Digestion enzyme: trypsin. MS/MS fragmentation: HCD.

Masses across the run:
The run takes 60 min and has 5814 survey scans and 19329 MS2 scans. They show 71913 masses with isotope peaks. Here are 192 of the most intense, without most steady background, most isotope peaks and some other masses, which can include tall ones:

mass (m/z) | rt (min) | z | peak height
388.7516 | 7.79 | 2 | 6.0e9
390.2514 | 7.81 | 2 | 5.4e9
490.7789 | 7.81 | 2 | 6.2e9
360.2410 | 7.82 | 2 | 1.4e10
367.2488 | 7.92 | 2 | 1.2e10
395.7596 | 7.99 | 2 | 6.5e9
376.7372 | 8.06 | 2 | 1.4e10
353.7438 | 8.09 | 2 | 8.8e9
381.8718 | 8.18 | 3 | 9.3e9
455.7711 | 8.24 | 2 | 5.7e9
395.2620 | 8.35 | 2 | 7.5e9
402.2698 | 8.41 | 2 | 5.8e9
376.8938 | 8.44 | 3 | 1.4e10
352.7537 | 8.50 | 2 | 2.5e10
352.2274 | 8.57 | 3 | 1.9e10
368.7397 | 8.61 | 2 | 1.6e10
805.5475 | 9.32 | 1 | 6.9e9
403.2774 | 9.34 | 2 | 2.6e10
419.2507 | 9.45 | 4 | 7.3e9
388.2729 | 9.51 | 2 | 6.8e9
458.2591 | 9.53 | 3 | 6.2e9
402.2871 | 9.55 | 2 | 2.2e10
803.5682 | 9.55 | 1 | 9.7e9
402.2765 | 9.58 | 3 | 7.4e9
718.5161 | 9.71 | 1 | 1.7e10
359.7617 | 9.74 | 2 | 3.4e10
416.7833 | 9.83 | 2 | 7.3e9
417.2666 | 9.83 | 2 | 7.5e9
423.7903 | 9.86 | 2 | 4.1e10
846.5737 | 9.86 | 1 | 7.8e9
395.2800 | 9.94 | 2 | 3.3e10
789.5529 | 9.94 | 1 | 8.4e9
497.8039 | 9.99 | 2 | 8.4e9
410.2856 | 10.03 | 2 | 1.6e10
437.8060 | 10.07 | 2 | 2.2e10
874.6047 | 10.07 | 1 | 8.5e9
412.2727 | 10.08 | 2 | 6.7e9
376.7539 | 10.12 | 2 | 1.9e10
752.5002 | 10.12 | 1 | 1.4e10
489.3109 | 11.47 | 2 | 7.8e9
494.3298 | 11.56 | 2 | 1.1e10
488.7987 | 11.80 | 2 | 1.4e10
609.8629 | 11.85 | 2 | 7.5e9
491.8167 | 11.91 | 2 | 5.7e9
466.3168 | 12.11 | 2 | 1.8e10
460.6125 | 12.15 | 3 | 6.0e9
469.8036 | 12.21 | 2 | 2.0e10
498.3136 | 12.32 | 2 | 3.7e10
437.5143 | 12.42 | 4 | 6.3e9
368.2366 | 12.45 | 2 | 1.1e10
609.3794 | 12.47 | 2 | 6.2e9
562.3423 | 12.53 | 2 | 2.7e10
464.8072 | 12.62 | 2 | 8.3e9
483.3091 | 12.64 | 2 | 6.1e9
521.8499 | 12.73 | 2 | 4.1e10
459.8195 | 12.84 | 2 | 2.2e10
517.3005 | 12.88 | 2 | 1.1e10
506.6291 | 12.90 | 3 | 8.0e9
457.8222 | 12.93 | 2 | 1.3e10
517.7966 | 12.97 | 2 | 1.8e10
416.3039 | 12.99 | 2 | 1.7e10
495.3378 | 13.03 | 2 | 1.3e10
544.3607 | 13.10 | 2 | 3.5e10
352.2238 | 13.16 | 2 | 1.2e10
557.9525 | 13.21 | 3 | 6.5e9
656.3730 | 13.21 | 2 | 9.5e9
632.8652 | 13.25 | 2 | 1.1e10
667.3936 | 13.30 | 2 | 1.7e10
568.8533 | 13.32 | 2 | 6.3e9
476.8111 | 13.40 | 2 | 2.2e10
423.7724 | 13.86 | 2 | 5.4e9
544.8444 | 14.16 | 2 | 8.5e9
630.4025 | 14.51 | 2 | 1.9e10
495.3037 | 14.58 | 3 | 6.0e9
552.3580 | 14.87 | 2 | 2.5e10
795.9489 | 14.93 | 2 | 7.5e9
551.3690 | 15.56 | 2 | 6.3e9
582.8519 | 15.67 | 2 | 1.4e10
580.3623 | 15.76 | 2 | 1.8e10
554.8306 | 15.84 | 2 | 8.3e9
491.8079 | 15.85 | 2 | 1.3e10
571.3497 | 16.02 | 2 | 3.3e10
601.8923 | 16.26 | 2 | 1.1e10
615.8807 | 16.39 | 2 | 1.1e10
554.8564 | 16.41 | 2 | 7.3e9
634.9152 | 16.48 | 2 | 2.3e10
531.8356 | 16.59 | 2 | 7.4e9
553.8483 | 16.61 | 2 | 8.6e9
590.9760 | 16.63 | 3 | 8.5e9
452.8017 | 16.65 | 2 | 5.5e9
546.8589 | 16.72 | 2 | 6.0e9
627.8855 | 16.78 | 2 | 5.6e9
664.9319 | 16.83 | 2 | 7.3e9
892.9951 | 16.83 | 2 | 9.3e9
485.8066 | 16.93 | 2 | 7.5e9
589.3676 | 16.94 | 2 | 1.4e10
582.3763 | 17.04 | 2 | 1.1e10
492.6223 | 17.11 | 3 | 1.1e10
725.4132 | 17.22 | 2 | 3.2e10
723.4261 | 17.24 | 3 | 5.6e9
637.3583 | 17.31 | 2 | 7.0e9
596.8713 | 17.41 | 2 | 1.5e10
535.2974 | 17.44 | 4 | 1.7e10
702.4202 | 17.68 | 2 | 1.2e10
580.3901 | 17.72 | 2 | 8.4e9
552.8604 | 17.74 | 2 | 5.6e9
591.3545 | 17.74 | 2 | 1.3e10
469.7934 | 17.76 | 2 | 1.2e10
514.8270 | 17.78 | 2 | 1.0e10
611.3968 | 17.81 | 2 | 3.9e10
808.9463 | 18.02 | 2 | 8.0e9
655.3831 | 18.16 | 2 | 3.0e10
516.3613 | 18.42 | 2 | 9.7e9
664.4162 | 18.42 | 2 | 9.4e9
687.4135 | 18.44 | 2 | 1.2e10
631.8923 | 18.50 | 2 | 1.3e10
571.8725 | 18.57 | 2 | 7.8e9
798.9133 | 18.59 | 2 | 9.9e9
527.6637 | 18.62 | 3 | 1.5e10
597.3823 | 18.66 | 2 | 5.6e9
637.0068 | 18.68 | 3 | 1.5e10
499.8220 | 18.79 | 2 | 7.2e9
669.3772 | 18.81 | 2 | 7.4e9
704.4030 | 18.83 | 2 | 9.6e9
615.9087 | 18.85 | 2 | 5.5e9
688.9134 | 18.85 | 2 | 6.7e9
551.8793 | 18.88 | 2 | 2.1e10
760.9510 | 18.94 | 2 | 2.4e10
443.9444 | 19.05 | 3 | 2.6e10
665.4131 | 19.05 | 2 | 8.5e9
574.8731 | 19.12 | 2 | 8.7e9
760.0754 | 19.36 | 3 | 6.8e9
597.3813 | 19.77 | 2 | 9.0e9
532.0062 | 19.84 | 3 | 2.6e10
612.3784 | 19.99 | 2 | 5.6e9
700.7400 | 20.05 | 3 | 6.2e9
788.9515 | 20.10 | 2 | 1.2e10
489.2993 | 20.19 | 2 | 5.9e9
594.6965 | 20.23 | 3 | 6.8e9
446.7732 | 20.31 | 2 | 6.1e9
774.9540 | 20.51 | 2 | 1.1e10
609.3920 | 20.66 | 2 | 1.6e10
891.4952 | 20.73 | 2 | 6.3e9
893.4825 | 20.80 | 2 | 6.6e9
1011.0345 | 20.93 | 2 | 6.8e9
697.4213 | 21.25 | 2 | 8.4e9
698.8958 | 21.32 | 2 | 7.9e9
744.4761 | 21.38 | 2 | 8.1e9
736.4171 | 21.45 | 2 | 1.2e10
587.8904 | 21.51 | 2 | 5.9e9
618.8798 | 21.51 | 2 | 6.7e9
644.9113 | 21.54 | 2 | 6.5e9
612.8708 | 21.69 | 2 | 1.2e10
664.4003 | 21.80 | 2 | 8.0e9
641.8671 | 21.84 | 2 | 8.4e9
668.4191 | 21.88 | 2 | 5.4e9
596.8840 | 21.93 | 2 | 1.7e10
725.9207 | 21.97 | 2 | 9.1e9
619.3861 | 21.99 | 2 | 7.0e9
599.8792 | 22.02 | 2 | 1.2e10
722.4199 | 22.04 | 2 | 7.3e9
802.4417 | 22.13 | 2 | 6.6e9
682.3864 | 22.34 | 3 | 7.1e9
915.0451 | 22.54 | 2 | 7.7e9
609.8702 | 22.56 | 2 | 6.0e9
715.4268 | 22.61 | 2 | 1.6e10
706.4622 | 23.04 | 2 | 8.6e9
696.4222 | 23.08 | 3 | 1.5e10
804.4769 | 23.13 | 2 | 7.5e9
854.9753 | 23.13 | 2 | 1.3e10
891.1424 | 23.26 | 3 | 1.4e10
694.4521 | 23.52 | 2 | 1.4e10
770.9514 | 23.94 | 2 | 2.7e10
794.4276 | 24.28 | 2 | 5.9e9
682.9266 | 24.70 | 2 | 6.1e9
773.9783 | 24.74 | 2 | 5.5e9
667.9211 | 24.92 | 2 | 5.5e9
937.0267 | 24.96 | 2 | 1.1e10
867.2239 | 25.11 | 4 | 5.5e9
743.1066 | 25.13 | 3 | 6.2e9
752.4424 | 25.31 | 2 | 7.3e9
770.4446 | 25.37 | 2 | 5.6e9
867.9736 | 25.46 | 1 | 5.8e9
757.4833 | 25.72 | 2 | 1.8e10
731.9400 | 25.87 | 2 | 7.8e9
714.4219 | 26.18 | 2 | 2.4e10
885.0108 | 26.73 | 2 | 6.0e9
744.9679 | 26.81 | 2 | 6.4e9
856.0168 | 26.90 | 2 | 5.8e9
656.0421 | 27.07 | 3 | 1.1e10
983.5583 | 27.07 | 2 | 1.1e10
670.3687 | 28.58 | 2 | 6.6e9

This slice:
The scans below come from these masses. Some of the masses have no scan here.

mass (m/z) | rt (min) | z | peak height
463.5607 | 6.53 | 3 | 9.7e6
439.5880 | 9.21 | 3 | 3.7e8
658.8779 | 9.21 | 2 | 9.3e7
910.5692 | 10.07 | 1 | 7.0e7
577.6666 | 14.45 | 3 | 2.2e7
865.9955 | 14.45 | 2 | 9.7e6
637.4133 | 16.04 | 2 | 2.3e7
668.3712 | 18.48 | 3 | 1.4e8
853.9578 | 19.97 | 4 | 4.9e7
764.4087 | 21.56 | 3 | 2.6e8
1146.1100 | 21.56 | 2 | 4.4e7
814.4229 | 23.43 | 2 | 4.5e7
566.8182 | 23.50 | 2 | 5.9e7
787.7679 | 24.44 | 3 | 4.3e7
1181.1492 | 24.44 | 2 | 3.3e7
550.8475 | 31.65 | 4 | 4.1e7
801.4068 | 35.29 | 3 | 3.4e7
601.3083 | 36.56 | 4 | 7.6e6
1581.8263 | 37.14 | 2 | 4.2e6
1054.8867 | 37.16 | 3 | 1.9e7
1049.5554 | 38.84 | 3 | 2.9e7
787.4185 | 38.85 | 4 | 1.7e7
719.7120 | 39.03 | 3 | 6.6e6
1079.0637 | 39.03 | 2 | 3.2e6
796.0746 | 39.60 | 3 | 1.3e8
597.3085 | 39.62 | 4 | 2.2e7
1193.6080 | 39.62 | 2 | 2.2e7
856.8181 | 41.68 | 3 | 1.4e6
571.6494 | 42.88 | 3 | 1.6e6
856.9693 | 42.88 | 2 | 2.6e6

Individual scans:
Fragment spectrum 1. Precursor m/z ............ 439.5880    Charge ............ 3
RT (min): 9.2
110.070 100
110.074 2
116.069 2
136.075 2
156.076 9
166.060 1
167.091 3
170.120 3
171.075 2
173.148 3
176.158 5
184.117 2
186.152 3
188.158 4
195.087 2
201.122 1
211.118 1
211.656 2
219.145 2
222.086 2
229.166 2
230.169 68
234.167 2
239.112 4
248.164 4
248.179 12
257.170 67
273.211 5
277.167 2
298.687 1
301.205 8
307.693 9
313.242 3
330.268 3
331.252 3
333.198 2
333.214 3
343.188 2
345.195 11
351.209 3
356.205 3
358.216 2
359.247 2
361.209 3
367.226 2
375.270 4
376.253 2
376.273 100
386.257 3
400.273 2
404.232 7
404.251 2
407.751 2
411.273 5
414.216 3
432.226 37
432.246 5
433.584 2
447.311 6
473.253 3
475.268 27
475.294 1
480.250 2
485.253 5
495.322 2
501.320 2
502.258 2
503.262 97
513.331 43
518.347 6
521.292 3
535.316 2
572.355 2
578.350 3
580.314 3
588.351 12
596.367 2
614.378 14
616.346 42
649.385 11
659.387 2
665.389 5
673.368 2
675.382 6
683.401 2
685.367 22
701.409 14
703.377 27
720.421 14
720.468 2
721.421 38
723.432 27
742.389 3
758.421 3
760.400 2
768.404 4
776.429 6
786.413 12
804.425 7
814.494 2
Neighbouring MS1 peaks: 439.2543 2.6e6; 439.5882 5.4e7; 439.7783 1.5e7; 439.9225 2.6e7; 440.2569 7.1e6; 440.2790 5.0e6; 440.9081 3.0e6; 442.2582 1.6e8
Potential peptides:
* [+229.1629]-DSALSTHK[+229.1629] (confidence 0.99)
Fragment assignments: y1+ at 376.27, y2+ at 513.33, y2++ at 257.17, y3+ at 614.38, y3++ at 307.69, y4+ at 701.41, y4++ at 351.21, y5+ at 814.49, y5++ at 407.75, b1+ at 345.20, b2+ at 432.23, b3+ at 503.26, b4+ at 616.35, b5+ at 703.38, b6+ at 804.43, y1-NH3+ at 359.25, y2-H2O+ at 495.32, y3-H2O+ at 596.37, y3-H2O++ at 298.69, y4-H2O+ at 683.40, b2-H2O+ at 414.22, b3-H2O+ at 485.25, b5-H2O+ at 685.37, b6-H2O+ at 786.41, a2+ at 404.23, a3+ at 475.27, a4+ at 588.35, a5+ at 675.38, a6+ at 776.43, prec-H2O+++ at 433.58, internal LS at 201.12, internal TH-CO at 211.12, internal TH at 239.11, H immonium at 110.07, intact tag at 230.17

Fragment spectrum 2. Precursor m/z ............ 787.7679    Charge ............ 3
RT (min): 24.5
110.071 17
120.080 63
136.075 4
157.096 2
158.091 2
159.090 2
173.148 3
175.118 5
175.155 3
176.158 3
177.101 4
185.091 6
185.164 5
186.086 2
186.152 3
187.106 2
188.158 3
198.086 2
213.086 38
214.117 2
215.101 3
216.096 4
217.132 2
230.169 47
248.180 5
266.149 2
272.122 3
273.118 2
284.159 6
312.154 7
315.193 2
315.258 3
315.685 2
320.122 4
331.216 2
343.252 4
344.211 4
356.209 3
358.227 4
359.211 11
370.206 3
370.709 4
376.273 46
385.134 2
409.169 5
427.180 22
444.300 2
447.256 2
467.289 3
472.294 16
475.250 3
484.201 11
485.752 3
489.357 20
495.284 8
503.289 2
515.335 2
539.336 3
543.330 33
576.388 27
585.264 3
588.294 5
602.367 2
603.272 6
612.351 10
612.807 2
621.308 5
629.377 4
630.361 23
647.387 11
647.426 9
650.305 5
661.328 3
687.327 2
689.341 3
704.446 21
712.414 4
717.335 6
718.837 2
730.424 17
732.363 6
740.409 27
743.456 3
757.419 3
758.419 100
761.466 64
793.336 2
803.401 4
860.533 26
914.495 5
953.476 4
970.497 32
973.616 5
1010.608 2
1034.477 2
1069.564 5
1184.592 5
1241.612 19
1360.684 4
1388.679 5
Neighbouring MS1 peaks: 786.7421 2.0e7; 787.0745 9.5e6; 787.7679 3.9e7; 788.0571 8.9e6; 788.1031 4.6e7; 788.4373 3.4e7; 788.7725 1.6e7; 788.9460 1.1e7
Potential peptides:
* [+229.1629]-ELASQPDVDGFLVGGASLK[+229.1629] (confidence 0.99)
Fragment assignments: y1+ at 376.27, y2+ at 489.36, y3+ at 576.39, y4+ at 647.43, y5+ at 704.45, y6+ at 761.47, y7+ at 860.53, y8+ at 973.62, b1+ at 359.21, b2+ at 472.29, b3+ at 543.33, b4+ at 630.36, b5+ at 758.42, b7+ at 970.50, b8+ at 1069.56, b9+ at 1184.59, b10+ at 1241.61, b11+ at 1388.68, y5-NH3++ at 344.21, y6-H2O+ at 743.46, b4-H2O+ at 612.35, b5-H2O+ at 740.41, b7-NH3+ at 953.48, a1+ at 331.22, a2+ at 444.30, a3+ at 515.34, a4+ at 602.37, a5+ at 730.42, a11+ at 1360.68, internal VG at 157.10, internal PD-CO at 185.09, internal GGA at 186.09, internal DV-CO at 187.11, internal SQ-H2O at 198.09, internal PD at 213.09, internal VGG at 214.12, internal DV at 215.10, internal SQ at 216.10, internal VDG at 272.12, internal GGAS at 273.12, internal PDV at 312.15, internal DGF at 320.12, internal PDVD at 427.18, internal PDVDG at 484.20, F immonium at 120.08, intact tag at 230.17

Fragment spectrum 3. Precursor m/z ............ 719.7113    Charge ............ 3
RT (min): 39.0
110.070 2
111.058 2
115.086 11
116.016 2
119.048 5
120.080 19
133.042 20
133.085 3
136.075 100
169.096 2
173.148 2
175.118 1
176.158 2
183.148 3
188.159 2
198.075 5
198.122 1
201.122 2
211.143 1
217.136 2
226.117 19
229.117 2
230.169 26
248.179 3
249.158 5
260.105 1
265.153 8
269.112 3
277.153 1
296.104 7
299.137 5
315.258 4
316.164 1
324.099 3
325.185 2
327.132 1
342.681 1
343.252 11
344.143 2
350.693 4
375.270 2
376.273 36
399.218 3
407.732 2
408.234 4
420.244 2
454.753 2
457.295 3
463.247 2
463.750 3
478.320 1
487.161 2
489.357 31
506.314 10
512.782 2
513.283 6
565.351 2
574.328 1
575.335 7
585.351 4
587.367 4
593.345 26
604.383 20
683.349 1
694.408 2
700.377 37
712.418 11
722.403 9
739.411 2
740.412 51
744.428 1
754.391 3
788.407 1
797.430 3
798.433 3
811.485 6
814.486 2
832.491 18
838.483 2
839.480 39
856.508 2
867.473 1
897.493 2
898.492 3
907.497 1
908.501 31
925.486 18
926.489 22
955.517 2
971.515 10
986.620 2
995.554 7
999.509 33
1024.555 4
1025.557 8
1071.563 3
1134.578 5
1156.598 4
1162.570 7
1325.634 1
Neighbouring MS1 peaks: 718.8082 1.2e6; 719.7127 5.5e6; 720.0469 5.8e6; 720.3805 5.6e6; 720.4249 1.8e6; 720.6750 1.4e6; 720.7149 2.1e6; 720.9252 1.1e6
Potential peptides:
* [+229.1629]-LYSFVC[+57.0215]YYLDDLK[+229.1629] (confidence 0.99)
Fragment assignments: y1+ at 376.27, y2+ at 489.36, y3+ at 604.38, y5+ at 832.49, y6+ at 995.55, b1+ at 343.25, b2+ at 506.31, b3+ at 593.35, b4+ at 740.41, b5+ at 839.48, b6+ at 999.51, b7+ at 1162.57, b8+ at 1325.63, y5-H2O+ at 814.49, y5-NH3++ at 408.23, b3-H2O+ at 575.34, b4-H2O+ at 722.40, a1+ at 315.26, a2+ at 478.32, a3+ at 565.35, a4+ at 712.42, a5+ at 811.49, a6+ at 971.52, a7+ at 1134.58, internal LD-CO at 201.12, internal LD at 229.12, internal YL-CO at 249.16, internal VC[+57.0215] at 260.11, internal YL at 277.15, internal C[+57.0215]Y-CO at 296.10, internal YY-CO at 299.14, internal C[+57.0215]Y at 324.10, internal YY at 327.13, internal LDD at 344.14, internal C[+57.0215]YY at 487.16, F immonium at 120.08, C(cam) immonium at 133.04, Y immonium at 136.08, intact tag at 230.17

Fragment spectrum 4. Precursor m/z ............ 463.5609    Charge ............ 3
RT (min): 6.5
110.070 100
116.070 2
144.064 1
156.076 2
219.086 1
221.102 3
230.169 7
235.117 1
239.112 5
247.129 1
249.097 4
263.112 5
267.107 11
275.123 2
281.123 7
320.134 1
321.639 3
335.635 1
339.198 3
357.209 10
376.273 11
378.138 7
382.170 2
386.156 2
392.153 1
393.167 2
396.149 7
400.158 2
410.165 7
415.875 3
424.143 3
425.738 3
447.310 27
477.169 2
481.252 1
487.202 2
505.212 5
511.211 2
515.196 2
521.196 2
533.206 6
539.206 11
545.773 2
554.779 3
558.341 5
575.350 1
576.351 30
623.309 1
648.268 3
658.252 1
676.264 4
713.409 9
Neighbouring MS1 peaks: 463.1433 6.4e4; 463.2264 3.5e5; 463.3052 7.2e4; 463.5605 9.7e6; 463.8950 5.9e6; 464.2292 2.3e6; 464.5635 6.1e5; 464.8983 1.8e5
Potential peptides:
* [+42.0106]-THEEHHEAK[+229.1629] (confidence 0.99)
Fragment assignments: y1+ at 376.27, y2+ at 447.31, y3+ at 576.35, y4+ at 713.41, y4++ at 357.21, y5++ at 425.74, y7++ at 554.78, y8++ at 623.31, y8+++ at 415.88, b1+ at 144.06, b2+ at 281.12, b3+ at 410.17, b4+ at 539.21, b5+ at 676.26, y3-H2O+ at 558.34, y6-H2O++ at 481.25, y7-H2O++ at 545.77, b2-H2O+ at 263.11, b3-H2O+ at 392.15, b4-H2O+ at 521.20, b5-H2O+ at 658.25, a1+ at 116.07, a3+ at 382.17, a4+ at 511.21, a5+ at 648.27, internal HE-CO at 239.11, internal HH-CO at 247.13, internal HE-H2O at 249.10, internal HE at 267.11, internal HH at 275.12, internal HEE-H2O at 378.14, internal HEE at 396.15, internal HEEH at 533.21, H immonium at 110.07, intact tag at 230.17

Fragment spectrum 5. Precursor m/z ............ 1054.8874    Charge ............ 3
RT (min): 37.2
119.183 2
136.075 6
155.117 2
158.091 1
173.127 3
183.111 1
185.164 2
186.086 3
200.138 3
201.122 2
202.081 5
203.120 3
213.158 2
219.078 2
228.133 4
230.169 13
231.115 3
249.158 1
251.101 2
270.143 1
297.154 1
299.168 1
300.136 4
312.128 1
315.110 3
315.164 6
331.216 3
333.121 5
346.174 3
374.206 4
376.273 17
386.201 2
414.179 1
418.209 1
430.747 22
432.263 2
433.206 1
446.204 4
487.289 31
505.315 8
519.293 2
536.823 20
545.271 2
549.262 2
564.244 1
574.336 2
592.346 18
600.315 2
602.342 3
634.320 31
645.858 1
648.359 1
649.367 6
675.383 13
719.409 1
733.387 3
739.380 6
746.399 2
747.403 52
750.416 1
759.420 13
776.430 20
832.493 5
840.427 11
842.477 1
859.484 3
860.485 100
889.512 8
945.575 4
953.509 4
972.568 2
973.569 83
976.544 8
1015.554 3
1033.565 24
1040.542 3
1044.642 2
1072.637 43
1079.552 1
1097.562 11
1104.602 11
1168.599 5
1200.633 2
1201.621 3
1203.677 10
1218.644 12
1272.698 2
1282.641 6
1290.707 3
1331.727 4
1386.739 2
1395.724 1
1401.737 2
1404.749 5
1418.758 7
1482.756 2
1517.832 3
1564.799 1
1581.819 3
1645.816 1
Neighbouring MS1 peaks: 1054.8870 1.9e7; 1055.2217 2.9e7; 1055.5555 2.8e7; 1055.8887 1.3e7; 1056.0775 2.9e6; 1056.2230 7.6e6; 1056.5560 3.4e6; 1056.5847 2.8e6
Potential peptides:
* [+229.1629]-TTSDLLLVMSNLYSLNAGSLTM[+15.9949]SEK[+229.1629] (confidence 0.99)
Fragment assignments: y1+ at 376.27, y2+ at 505.32, y3+ at 592.35, y4+ at 739.38, y5+ at 840.43, y6+ at 953.51, y7+ at 1040.54, y8+ at 1097.56, y9+ at 1168.60, y10+ at 1282.64, y11+ at 1395.72, y12+ at 1482.76, y13+ at 1645.82, b1+ at 331.22, b2+ at 432.26, b3+ at 519.29, b4+ at 634.32, b5+ at 747.40, b6+ at 860.49, b7+ at 973.57, b8+ at 1072.64, b9+ at 1203.68, b10+ at 1290.71, b11+ at 1404.75, b12+ at 1517.83, y3-H2O+ at 574.34, y4-CH4SO+ at 675.38, y5-CH4SO+ at 776.43, y6-CH4SO+ at 889.51, y7-CH4SO+ at 976.54, y8-CH4SO+ at 1033.57, y8-H2O+ at 1079.55, y9-CH4SO+ at 1104.60, y10-CH4SO+ at 1218.64, y11-CH4SO+ at 1331.73, y12-CH4SO+ at 1418.76, b6-H2O+ at 842.48, b10-H2O+ at 1272.70, b11-H2O+ at 1386.74, a5+ at 719.41, a6+ at 832.49, a7+ at 945.58, a8+ at 1044.64, prec++ at 1581.82, internal NA-CO at 158.09, internal SL-CO at 173.13, internal SL-H2O at 183.11, internal LV-CO at 185.16, internal NA at 186.09, internal NL-CO at 200.14, internal SL at 201.12, internal SN at 202.08, internal VM-CO at 203.12, internal LV at 213.16, internal MS at 219.08, internal NL at 228.13, internal VM at 231.12, internal YS at 251.10, internal SNL-H2O at 297.15, internal LNA at 299.17, internal MSN-H2O at 315.11, internal SNL at 315.16, internal MSN at 333.12, internal SLNA at 386.20, internal MSNL at 446.20, Y immonium at 136.08, intact tag at 230.17

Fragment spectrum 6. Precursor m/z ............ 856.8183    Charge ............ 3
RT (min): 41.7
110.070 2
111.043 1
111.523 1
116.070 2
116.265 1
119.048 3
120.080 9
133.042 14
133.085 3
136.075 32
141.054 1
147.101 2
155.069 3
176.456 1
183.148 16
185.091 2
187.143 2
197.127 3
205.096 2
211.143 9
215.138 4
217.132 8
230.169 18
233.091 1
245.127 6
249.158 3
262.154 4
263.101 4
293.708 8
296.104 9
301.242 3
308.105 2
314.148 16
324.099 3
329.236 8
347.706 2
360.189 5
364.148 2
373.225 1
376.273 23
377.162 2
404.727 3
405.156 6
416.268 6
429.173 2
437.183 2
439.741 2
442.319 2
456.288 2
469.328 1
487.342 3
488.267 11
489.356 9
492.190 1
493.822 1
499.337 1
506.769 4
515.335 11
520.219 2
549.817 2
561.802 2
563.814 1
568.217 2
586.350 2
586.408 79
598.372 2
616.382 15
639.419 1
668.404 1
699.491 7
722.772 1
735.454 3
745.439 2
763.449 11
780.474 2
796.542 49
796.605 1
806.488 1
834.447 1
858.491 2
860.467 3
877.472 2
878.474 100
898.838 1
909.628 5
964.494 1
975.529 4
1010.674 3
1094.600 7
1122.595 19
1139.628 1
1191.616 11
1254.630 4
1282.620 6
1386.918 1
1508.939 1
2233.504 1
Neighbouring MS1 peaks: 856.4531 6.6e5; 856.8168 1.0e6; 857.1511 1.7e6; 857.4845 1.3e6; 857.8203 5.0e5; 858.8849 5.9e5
Potential peptides:
* [+229.1629]-VSVTFDPFC[+57.0215]YLTLPLPLK[+229.1629] (confidence 0.99)
Fragment assignments: y1+ at 376.27, y2+ at 489.36, y3+ at 586.41, y3++ at 293.71, y4+ at 699.49, y5+ at 796.54, y6+ at 909.63, y7+ at 1010.67, b1+ at 329.24, b2+ at 416.27, b3+ at 515.34, b4+ at 616.38, b5+ at 763.45, b6+ at 878.47, b7+ at 975.53, b8+ at 1122.60, b9+ at 1282.62, b4-H2O+ at 598.37, b5-H2O+ at 745.44, b6-H2O+ at 860.47, a1+ at 301.24, a3+ at 487.34, a5+ at 735.45, a8+ at 1094.60, a9+ at 1254.63, internal LP-CO at 183.15, internal LT-CO at 187.14, internal LT-H2O at 197.13, internal LP at 211.14, internal LT at 215.14, internal PF-CO at 217.13, internal PF at 245.13, internal FD at 263.10, internal C[+57.0215]Y-CO at 296.10, internal FC[+57.0215] at 308.11, internal C[+57.0215]Y at 324.10, internal TFD at 364.15, internal PFC[+57.0215] at 405.16, internal C[+57.0215]YL at 437.18, internal PFC[+57.0215]Y at 568.22, F immonium at 120.08, C(cam) immonium at 133.04, Y immonium at 136.08, intact tag at 230.17

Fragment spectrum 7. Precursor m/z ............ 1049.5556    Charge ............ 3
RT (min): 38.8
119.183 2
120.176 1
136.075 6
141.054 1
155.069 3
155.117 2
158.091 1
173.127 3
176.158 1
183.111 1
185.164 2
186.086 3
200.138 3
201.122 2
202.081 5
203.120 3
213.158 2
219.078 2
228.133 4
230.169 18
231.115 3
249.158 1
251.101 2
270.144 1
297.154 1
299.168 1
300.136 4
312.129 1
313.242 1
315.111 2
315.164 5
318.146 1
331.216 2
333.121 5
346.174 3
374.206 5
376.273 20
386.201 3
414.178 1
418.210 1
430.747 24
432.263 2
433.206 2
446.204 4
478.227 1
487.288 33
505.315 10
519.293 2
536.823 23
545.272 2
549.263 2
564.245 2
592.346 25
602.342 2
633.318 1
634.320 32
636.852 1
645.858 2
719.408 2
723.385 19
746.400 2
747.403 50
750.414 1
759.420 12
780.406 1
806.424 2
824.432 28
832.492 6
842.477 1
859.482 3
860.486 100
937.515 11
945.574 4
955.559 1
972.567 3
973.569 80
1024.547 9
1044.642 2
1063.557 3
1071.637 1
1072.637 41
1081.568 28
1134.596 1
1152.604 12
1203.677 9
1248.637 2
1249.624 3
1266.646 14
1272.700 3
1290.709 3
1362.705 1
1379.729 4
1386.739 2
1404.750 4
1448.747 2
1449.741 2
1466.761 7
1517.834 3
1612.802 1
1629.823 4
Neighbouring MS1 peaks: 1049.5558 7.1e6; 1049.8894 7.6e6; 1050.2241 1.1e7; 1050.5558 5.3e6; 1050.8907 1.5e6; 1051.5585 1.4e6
Relative to scan 5, this peptide measures about 16.00 Da lighter. Shared peaks include scan 5's b8+, b9+, b10+, b11+, b12+, y1+, y2+ and y3+. Shifted by that mass: that scan's y4+ to 723.39, y5+ to 824.43, y6+ to 937.52, y7+ to 1024.55, y8+ to 1081.57.
Potential peptides:
* [+229.1629]-TTSDLLLVMSNLYSLNAGSLTMSEK[+229.1629] (confidence 0.99)
Fragment assignments: y1+ at 376.27, y2+ at 505.32, y3+ at 592.35, y4+ at 723.39, y5+ at 824.43, y6+ at 937.52, y7+ at 1024.55, y8+ at 1081.57, y9+ at 1152.60, y10+ at 1266.65, y11+ at 1379.73, y12+ at 1466.76, y13+ at 1629.82, b1+ at 331.22, b2+ at 432.26, b3+ at 519.29, b4+ at 634.32, b5+ at 747.40, b6+ at 860.49, b7+ at 973.57, b8+ at 1072.64, b9+ at 1203.68, b10+ at 1290.71, b11+ at 1404.75, b12+ at 1517.83, y5-H2O+ at 806.42, y8-H2O+ at 1063.56, y9-H2O+ at 1134.60, y10-H2O+ at 1248.64, y10-NH3+ at 1249.62, y11-NH3+ at 1362.71, y12-H2O+ at 1448.75, y12-NH3+ at 1449.74, y13-NH3+ at 1612.80, b6-H2O+ at 842.48, b7-H2O+ at 955.56, b10-H2O+ at 1272.70, b11-H2O+ at 1386.74, a5+ at 719.41, a6+ at 832.49, a7+ at 945.57, a8+ at 1044.64, internal NA-CO at 158.09, internal SL-CO at 173.13, internal SL-H2O at 183.11, internal LV-CO at 185.16, internal NA at 186.09, internal NL-CO at 200.14, internal SL at 201.12, internal SN at 202.08, internal VM-CO at 203.12, internal LV at 213.16, internal MS at 219.08, internal NL at 228.13, internal VM at 231.12, internal YS at 251.10, internal SNL-H2O at 297.15, internal LNA at 299.17, internal VMS-H2O at 300.14, internal MSN-H2O at 315.11, internal SNL at 315.16, internal VMS at 318.15, internal MSN at 333.12, internal LTM at 346.17, internal SLNA at 386.20, internal SLTM at 433.21, internal MSNL at 446.20, internal SNLY at 478.23, Y immonium at 136.08, intact tag at 230.17

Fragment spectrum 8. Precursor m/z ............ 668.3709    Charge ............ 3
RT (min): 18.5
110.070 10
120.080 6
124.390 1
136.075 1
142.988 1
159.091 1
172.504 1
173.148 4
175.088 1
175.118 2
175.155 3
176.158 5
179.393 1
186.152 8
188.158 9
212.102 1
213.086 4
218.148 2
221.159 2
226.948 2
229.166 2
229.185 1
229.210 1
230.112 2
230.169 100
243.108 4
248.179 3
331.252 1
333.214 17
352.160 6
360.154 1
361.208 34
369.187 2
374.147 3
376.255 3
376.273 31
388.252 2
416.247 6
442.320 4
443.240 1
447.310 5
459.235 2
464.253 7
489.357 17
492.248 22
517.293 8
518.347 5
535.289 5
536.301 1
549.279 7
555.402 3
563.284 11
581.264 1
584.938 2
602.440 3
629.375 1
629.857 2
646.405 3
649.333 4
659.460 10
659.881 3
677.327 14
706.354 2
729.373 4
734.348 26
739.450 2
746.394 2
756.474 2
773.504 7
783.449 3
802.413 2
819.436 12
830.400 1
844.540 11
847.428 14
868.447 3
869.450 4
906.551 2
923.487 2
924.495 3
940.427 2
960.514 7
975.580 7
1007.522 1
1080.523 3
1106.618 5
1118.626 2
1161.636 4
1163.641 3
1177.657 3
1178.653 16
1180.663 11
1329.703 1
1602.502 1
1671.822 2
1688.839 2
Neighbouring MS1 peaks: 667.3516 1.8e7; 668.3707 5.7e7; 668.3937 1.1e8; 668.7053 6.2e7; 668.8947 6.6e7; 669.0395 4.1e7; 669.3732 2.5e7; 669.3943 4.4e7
Potential peptides:
* [+229.1629]-WTPDRPDFLQAAK[+229.1629] (confidence 0.50)
* [+229.1629]-WTPDRPDFIQAAK[+229.1629] (confidence 0.50)
These differ only by I and L, which have the same mass.
Fragment assignments (first sequence): y1+ at 376.27, y2+ at 447.31, y3+ at 518.35, y4+ at 646.41, y6+ at 906.55, y8+ at 1118.63, b1+ at 416.25, b2+ at 517.29, b4+ at 729.37, b5++ at 443.24, b7++ at 549.28, y4-NH3+ at 629.38, b5-NH3+ at 868.45, b7-NH3+ at 1080.52, a1+ at 388.25, F immonium at 120.08, W immonium at 159.09, intact tag at 230.17

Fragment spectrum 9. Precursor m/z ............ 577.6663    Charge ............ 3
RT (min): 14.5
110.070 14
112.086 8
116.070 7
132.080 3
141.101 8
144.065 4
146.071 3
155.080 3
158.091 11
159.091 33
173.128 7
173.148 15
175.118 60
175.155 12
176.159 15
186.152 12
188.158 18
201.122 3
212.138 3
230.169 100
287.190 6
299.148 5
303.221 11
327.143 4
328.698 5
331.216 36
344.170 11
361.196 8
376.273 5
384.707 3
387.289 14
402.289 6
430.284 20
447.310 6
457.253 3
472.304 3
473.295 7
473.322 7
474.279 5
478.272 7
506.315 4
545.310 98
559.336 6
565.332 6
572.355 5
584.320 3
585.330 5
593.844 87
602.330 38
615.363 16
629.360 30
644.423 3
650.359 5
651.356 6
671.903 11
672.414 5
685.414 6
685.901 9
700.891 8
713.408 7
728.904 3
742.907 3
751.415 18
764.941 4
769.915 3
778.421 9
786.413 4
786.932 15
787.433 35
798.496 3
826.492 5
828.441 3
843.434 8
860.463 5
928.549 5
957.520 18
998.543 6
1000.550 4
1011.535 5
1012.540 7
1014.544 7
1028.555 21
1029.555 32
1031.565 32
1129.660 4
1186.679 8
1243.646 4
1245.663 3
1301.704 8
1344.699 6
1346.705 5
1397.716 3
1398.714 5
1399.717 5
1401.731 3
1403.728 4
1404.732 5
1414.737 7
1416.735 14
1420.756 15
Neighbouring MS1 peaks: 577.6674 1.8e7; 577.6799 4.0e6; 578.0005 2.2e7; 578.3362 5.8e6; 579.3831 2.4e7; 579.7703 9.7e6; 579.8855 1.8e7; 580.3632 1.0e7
Potential peptides:
* [+229.1629]-TVDGPSRK[+229.1629]AWR (confidence 0.90)
Fragment assignments: y1+ at 175.12, y2+ at 361.20, y5++ at 473.30, y7+ at 1129.66, y7++ at 565.33, y8+ at 1186.68, y8++ at 593.84, y9+ at 1301.70, y9++ at 651.36, y10++ at 700.89, b1+ at 331.22, b2+ at 430.28, b3+ at 545.31, b4+ at 602.33, b6+ at 786.41, b9++ at 685.90, y1-NH3+ at 158.09, y2-NH3+ at 344.17, y5-NH3+ at 928.55, y8-NH3++ at 585.33, b4-H2O+ at 584.32, a1+ at 303.22, a2+ at 402.29, R-NH3 immonium at 112.09, W immonium at 159.09, intact tag at 230.17

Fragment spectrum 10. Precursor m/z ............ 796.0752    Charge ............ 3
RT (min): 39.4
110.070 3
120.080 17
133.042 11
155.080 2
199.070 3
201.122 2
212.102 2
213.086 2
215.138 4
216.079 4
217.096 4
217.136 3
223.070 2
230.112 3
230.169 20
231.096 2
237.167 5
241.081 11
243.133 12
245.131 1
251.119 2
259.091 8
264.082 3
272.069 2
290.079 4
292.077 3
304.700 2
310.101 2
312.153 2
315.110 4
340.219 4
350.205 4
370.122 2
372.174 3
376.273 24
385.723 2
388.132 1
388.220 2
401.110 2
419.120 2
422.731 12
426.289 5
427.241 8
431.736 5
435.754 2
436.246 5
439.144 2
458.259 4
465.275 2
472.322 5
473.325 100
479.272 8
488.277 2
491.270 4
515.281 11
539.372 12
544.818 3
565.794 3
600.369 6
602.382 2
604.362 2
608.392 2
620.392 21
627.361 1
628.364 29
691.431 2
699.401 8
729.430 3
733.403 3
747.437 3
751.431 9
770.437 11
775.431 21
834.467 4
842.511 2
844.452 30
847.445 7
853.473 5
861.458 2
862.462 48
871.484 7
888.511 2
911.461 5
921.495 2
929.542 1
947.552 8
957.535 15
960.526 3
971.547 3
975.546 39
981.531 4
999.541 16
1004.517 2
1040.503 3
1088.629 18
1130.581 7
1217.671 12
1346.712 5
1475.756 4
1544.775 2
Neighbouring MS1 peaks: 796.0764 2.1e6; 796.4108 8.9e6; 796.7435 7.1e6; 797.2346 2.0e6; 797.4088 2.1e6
Potential peptides:
* [+229.1629]-PMGIFSILEEEC[+57.0215]MFPK[+229.1629] (confidence 0.99)
Fragment assignments: y1+ at 376.27, y2+ at 473.33, y2++ at 237.17, y3+ at 620.39, y4+ at 751.43, y5+ at 911.46, y6+ at 1040.50, b2+ at 458.26, b3+ at 515.28, b4+ at 628.36, b5+ at 775.43, b6+ at 862.46, b7+ at 975.55, b8+ at 1088.63, b9+ at 1217.67, b10+ at 1346.71, b11+ at 1475.76, y3-H2O+ at 602.38, b6-H2O+ at 844.45, b7-H2O+ at 957.54, a4+ at 600.37, a5+ at 747.44, a6+ at 834.47, a7+ at 947.55, internal SI at 201.12, internal LE-CO at 215.14, internal EE-CO at 231.10, internal EE-H2O at 241.08, internal LE at 243.13, internal EE at 259.09, internal C[+57.0215]M-CO at 264.08, internal EC[+57.0215]-H2O at 272.07, internal EC[+57.0215] at 290.08, internal C[+57.0215]M at 292.08, internal EEE-H2O at 370.12, internal LEE at 372.17, internal EEE at 388.13, internal EEC[+57.0215]-H2O at 401.11, internal EEC[+57.0215] at 419.12, internal C[+57.0215]MF at 439.14, F immonium at 120.08, C(cam) immonium at 133.04, intact tag at 230.17

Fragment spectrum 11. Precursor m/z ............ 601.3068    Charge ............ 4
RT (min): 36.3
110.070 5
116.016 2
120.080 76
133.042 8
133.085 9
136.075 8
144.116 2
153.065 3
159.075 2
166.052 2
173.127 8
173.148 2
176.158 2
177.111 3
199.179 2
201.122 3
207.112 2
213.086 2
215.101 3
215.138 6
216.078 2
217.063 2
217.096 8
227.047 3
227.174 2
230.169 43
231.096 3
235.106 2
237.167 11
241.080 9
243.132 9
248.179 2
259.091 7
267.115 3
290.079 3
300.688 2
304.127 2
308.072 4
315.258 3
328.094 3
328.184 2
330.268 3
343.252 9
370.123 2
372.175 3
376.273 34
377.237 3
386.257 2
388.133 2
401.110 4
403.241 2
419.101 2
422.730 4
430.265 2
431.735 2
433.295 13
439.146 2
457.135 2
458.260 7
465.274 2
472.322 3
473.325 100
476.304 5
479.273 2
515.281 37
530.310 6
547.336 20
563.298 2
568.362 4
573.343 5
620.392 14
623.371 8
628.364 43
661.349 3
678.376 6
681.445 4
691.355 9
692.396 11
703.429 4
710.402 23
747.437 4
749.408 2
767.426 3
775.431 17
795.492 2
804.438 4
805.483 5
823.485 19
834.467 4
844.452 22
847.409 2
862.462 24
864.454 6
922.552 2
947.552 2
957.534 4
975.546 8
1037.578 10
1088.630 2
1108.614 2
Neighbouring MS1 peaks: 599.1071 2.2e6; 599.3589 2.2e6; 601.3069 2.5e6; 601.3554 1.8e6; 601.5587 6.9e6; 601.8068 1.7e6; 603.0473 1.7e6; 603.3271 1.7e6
Against scan 10, this peptide measures about 15.99 Da heavier. Shared peaks include that scan's b5+, b6+, b7+, b8+, y1+, y2+, y2++ and y3+. Shifted by that mass: scan 10's y4+ to 767.43.
Potential peptides:
* [+229.1629]-PMGIFSILEEEC[+57.0215]M[+15.9949]FPK[+229.1629] (confidence 0.99)
Fragment assignments: y1+ at 376.27, y2+ at 473.33, y2++ at 237.17, y3+ at 620.39, y4+ at 767.43, b2+ at 458.26, b3+ at 515.28, b4+ at 628.36, b5+ at 775.43, b6+ at 862.46, b7+ at 975.55, b8+ at 1088.63, y4-CH4SO+ at 703.43, b6-H2O+ at 844.45, b7-H2O+ at 957.53, a2+ at 430.27, a5+ at 747.44, a6+ at 834.47, a7+ at 947.55, internal SI-CO at 173.13, internal IL-CO at 199.18, internal SI at 201.12, internal FS-CO at 207.11, internal LE-CO at 215.14, internal FS-H2O at 217.10, internal IL at 227.17, internal EE-CO at 231.10, internal FS at 235.11, internal EE-H2O at 241.08, internal LE at 243.13, internal EE at 259.09, internal EC[+57.0215] at 290.08, internal C[+57.0215]M[+15.9949] at 308.07, internal EEE-H2O at 370.12, internal LEE at 372.18, internal EEE at 388.13, F immonium at 120.08, C(cam) immonium at 133.04, intact tag at 230.17

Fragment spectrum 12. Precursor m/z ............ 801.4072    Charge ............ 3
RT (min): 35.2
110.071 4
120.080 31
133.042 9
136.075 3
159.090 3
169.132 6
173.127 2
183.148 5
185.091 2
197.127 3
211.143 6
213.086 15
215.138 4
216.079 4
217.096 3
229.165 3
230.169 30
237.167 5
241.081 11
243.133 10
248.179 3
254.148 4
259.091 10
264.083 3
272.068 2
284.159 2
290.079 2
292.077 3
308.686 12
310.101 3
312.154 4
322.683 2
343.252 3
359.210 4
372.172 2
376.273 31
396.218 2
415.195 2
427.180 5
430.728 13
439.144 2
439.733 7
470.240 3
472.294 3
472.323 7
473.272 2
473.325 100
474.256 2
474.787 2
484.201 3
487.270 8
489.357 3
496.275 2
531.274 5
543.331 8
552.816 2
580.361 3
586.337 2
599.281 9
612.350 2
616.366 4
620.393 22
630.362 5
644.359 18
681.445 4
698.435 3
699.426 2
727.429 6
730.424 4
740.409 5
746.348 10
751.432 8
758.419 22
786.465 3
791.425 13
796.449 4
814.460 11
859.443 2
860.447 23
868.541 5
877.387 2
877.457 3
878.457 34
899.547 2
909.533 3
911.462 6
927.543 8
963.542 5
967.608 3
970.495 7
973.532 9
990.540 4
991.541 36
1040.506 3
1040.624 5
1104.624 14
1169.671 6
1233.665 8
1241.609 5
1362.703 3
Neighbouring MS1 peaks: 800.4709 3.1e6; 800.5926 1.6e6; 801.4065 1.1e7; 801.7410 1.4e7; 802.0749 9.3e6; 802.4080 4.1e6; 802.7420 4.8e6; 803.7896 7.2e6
The same neutral mass as scan 11, in a different charge state. A modification may sit on another residue here, which would move the fragments between the two sites. The peaks in common include that scan's y1+, y2+, y2++ and y3+.
Potential peptides:
* [+229.1629]-PM[+15.9949]GIFSILEEEC[+57.0215]MFPK[+229.1629] (confidence 0.70)
* [+229.1629]-P[+15.9949]MGIFSILEEEC[+57.0215]MFPK[+229.1629] (confidence 0.30)
The doubt is over which residue is modified.
Fragment assignments (first sequence): y1+ at 376.27, y2+ at 473.33, y2++ at 237.17, y3+ at 620.39, y4+ at 751.43, y5+ at 911.46, y6+ at 1040.51, b2+ at 474.26, b3+ at 531.27, b4+ at 644.36, b5+ at 791.43, b6+ at 878.46, b7+ at 991.54, b8+ at 1104.62, b9+ at 1233.67, b10+ at 1362.70, b4-CH4SO+ at 580.36, b5-CH4SO+ at 727.43, b6-CH4SO+ at 814.46, b6-H2O+ at 860.45, b7-CH4SO+ at 927.54, b7-H2O+ at 973.53, b8-CH4SO+ at 1040.62, b9-CH4SO+ at 1169.67, a4+ at 616.37, a7+ at 963.54, internal LE-CO at 215.14, internal EE-H2O at 241.08, internal LE at 243.13, internal EE at 259.09, internal C[+57.0215]M-CO at 264.08, internal EC[+57.0215]-H2O at 272.07, internal EC[+57.0215] at 290.08, internal C[+57.0215]M at 292.08, internal LEE at 372.17, internal C[+57.0215]MF at 439.14, F immonium at 120.08, C(cam) immonium at 133.04, intact tag at 230.17

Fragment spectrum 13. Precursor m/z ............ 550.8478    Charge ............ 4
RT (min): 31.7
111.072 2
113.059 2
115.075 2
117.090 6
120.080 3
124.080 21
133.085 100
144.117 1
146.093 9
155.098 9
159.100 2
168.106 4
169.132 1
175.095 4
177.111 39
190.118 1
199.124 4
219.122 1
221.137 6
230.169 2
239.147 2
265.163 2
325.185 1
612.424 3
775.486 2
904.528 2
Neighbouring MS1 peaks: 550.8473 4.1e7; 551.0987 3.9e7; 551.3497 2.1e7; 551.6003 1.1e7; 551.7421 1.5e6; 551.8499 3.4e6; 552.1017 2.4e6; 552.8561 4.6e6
Potential peptides: none found

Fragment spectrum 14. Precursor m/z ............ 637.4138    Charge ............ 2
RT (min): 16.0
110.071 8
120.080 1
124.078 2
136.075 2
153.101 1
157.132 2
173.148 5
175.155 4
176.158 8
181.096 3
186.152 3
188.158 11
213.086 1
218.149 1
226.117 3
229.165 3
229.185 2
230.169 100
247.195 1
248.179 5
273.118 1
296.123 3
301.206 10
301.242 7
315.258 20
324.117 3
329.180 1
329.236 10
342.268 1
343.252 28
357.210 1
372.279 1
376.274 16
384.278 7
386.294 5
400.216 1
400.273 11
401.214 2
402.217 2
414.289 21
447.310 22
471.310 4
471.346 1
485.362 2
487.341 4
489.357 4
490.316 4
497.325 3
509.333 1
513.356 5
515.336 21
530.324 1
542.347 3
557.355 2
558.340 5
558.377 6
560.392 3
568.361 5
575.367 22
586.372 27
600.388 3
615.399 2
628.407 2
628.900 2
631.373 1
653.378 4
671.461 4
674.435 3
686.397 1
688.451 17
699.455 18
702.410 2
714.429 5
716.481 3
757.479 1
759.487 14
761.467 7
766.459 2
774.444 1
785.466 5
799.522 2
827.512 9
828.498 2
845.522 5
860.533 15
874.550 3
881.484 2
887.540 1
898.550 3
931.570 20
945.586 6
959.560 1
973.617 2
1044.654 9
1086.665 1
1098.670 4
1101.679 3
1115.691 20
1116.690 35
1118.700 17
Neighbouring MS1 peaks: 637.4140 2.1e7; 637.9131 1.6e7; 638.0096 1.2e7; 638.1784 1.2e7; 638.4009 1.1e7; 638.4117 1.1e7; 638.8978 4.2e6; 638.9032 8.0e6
Potential peptides:
* [+229.1629]-VAISNAIK[+229.1629] (confidence 0.90)
Fragment assignments: y1+ at 376.27, y2+ at 489.36, y3+ at 560.39, y4+ at 674.44, y5+ at 761.47, y6+ at 874.55, y7+ at 945.59, b1+ at 329.24, b2+ at 400.27, b3+ at 513.36, b4+ at 600.39, b5+ at 714.43, b6+ at 785.47, b7+ at 898.55, y2-H2O+ at 471.35, a1+ at 301.24, a2+ at 372.28, a3+ at 485.36, prec-H2O++ at 628.41, prec-NH3++ at 628.90, intact tag at 230.17

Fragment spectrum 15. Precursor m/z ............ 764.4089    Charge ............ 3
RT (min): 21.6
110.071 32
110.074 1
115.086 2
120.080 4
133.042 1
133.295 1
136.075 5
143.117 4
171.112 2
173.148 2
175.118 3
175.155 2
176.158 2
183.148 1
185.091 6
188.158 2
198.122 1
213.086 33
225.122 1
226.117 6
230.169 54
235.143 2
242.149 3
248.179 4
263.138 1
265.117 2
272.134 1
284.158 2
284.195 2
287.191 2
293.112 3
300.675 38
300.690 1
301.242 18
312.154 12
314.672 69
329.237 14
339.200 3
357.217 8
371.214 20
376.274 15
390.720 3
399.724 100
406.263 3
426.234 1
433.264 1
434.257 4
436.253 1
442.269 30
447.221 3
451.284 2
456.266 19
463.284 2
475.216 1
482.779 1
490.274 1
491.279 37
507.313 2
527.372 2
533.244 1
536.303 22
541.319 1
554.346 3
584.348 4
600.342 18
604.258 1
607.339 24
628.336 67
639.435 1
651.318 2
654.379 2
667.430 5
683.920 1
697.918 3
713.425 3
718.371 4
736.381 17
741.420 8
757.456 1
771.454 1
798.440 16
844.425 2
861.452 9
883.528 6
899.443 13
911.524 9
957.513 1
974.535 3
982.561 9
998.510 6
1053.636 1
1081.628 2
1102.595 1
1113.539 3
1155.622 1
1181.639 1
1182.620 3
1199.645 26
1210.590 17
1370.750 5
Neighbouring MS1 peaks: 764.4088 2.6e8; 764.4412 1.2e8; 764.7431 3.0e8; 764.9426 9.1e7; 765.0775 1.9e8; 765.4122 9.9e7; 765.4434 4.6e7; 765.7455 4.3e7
Potential peptides:
* [+229.1629]-GFGHIGIAVPDVYEAC[+57.0215]K[+229.1629] (confidence 0.99)
Fragment assignments: y1+ at 376.27, y2+ at 536.30, y3+ at 607.34, y4+ at 736.38, y5+ at 899.44, y6+ at 998.51, y7+ at 1113.54, y8+ at 1210.59, b1+ at 287.19, b2+ at 434.26, b3+ at 491.28, b4+ at 628.34, b4++ at 314.67, b5+ at 741.42, b5++ at 371.21, b6+ at 798.44, b6++ at 399.72, b7+ at 911.52, b7++ at 456.27, b8+ at 982.56, b9+ at 1081.63, b9++ at 541.32, y4-H2O+ at 718.37, b6-H2O++ at 390.72, b8-H2O++ at 482.78, a2+ at 406.26, a3+ at 463.28, a4+ at 600.34, a5+ at 713.43, a7+ at 883.53, a9+ at 1053.64, internal IG-CO at 143.12, internal IG at 171.11, internal PD-CO at 185.09, internal PD at 213.09, internal VY-CO at 235.14, internal GIA at 242.15, internal VY at 263.14, internal YE-CO at 265.12, internal IGI at 284.20, internal YE at 293.11, internal VPD at 312.15, internal PDVY at 475.22, internal PDVYE at 604.26, H immonium at 110.07, F immonium at 120.08, C(cam) immonium at 133.04, Y immonium at 136.08, intact tag at 230.17

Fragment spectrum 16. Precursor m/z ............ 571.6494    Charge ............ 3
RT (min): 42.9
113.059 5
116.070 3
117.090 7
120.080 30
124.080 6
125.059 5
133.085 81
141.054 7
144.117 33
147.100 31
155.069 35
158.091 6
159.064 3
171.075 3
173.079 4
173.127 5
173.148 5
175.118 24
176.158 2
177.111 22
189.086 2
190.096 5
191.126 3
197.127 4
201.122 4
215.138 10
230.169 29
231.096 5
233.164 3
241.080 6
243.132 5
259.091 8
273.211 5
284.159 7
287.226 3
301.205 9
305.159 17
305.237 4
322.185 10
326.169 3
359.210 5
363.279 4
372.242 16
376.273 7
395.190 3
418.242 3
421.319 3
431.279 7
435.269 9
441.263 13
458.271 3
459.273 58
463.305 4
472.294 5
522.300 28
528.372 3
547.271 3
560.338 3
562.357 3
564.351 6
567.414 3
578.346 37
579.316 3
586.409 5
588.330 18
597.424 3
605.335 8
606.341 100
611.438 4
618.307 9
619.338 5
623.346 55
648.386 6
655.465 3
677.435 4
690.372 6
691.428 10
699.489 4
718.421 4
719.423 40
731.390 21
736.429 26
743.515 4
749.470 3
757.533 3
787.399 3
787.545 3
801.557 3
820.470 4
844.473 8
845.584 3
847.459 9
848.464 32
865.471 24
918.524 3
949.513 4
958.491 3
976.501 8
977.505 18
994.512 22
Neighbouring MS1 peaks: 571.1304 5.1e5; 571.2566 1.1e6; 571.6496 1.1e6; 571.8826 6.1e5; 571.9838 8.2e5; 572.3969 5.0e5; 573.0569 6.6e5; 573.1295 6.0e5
Potential peptides:
* [+229.1629]-AASFIEELTSIFR (confidence 0.99)
Fragment assignments: y1+ at 175.12, y2+ at 322.19, y3+ at 435.27, y4+ at 522.30, y5+ at 623.35, y6+ at 736.43, y7+ at 865.47, y8+ at 994.51, b1+ at 301.21, b2+ at 372.24, b3+ at 459.27, b4+ at 606.34, b5+ at 719.42, b6+ at 848.46, b7+ at 977.51, y1-NH3+ at 158.09, y2-NH3+ at 305.16, y3-NH3+ at 418.24, y5-H2O+ at 605.34, y6-H2O+ at 718.42, y7-H2O+ at 847.46, y8-H2O+ at 976.50, b3-H2O+ at 441.26, b4-H2O+ at 588.33, a1+ at 273.21, a3+ at 431.28, a4+ at 578.35, a5+ at 691.43, a6+ at 820.47, a7+ at 949.51, internal TS-H2O at 171.08, internal SI-CO at 173.13, internal TS at 189.09, internal LT-H2O at 197.13, internal SI at 201.12, internal LT at 215.14, internal EE-CO at 231.10, internal EE-H2O at 241.08, internal IE at 243.13, internal EE at 259.09, F immonium at 120.08, intact tag at 230.17

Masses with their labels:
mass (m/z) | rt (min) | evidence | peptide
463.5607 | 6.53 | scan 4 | [+42.0106]-THEEHHEAK[+229.1629]
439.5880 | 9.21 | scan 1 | [+229.1629]-DSALSTHK[+229.1629]
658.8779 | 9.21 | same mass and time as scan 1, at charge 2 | [+229.1629]-DSALSTHK[+229.1629]
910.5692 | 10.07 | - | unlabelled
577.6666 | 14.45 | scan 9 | [+229.1629]-TVDGPSRK[+229.1629]AWR
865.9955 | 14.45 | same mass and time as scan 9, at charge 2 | [+229.1629]-TVDGPSRK[+229.1629]AWR
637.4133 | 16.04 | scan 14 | [+229.1629]-VAISNAIK[+229.1629]
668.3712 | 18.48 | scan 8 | [+229.1629]-WTPDRPDFLQAAK[+229.1629] (I or L uncertain)
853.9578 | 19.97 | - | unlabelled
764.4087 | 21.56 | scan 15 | [+229.1629]-GFGHIGIAVPDVYEAC[+57.0215]K[+229.1629]
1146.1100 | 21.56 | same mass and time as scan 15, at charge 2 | [+229.1629]-GFGHIGIAVPDVYEAC[+57.0215]K[+229.1629]
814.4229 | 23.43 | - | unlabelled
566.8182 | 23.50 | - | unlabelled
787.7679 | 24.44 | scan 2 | [+229.1629]-ELASQPDVDGFLVGGASLK[+229.1629]
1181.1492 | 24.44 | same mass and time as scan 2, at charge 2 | [+229.1629]-ELASQPDVDGFLVGGASLK[+229.1629]
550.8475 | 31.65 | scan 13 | unlabelled
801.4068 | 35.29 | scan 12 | [+229.1629]-PM[+15.9949]GIFSILEEEC[+57.0215]MFPK[+229.1629] (site uncertain)
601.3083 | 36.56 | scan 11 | [+229.1629]-PMGIFSILEEEC[+57.0215]M[+15.9949]FPK[+229.1629]
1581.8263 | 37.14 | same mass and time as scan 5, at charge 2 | [+229.1629]-TTSDLLLVMSNLYSLNAGSLTM[+15.9949]SEK[+229.1629]
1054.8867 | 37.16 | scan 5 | [+229.1629]-TTSDLLLVMSNLYSLNAGSLTM[+15.9949]SEK[+229.1629]
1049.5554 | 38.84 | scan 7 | [+229.1629]-TTSDLLLVMSNLYSLNAGSLTMSEK[+229.1629]
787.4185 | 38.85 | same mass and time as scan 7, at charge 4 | [+229.1629]-TTSDLLLVMSNLYSLNAGSLTMSEK[+229.1629]
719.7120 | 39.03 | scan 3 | [+229.1629]-LYSFVC[+57.0215]YYLDDLK[+229.1629]
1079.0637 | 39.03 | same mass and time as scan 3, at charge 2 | [+229.1629]-LYSFVC[+57.0215]YYLDDLK[+229.1629]
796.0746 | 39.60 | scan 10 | [+229.1629]-PMGIFSILEEEC[+57.0215]MFPK[+229.1629]
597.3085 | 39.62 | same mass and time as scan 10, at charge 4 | [+229.1629]-PMGIFSILEEEC[+57.0215]MFPK[+229.1629]
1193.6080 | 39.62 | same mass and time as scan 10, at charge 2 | [+229.1629]-PMGIFSILEEEC[+57.0215]MFPK[+229.1629]
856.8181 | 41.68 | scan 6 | [+229.1629]-VSVTFDPFC[+57.0215]YLTLPLPLK[+229.1629]
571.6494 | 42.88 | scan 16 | [+229.1629]-AASFIEELTSIFR
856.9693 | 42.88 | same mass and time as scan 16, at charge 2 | [+229.1629]-AASFIEELTSIFR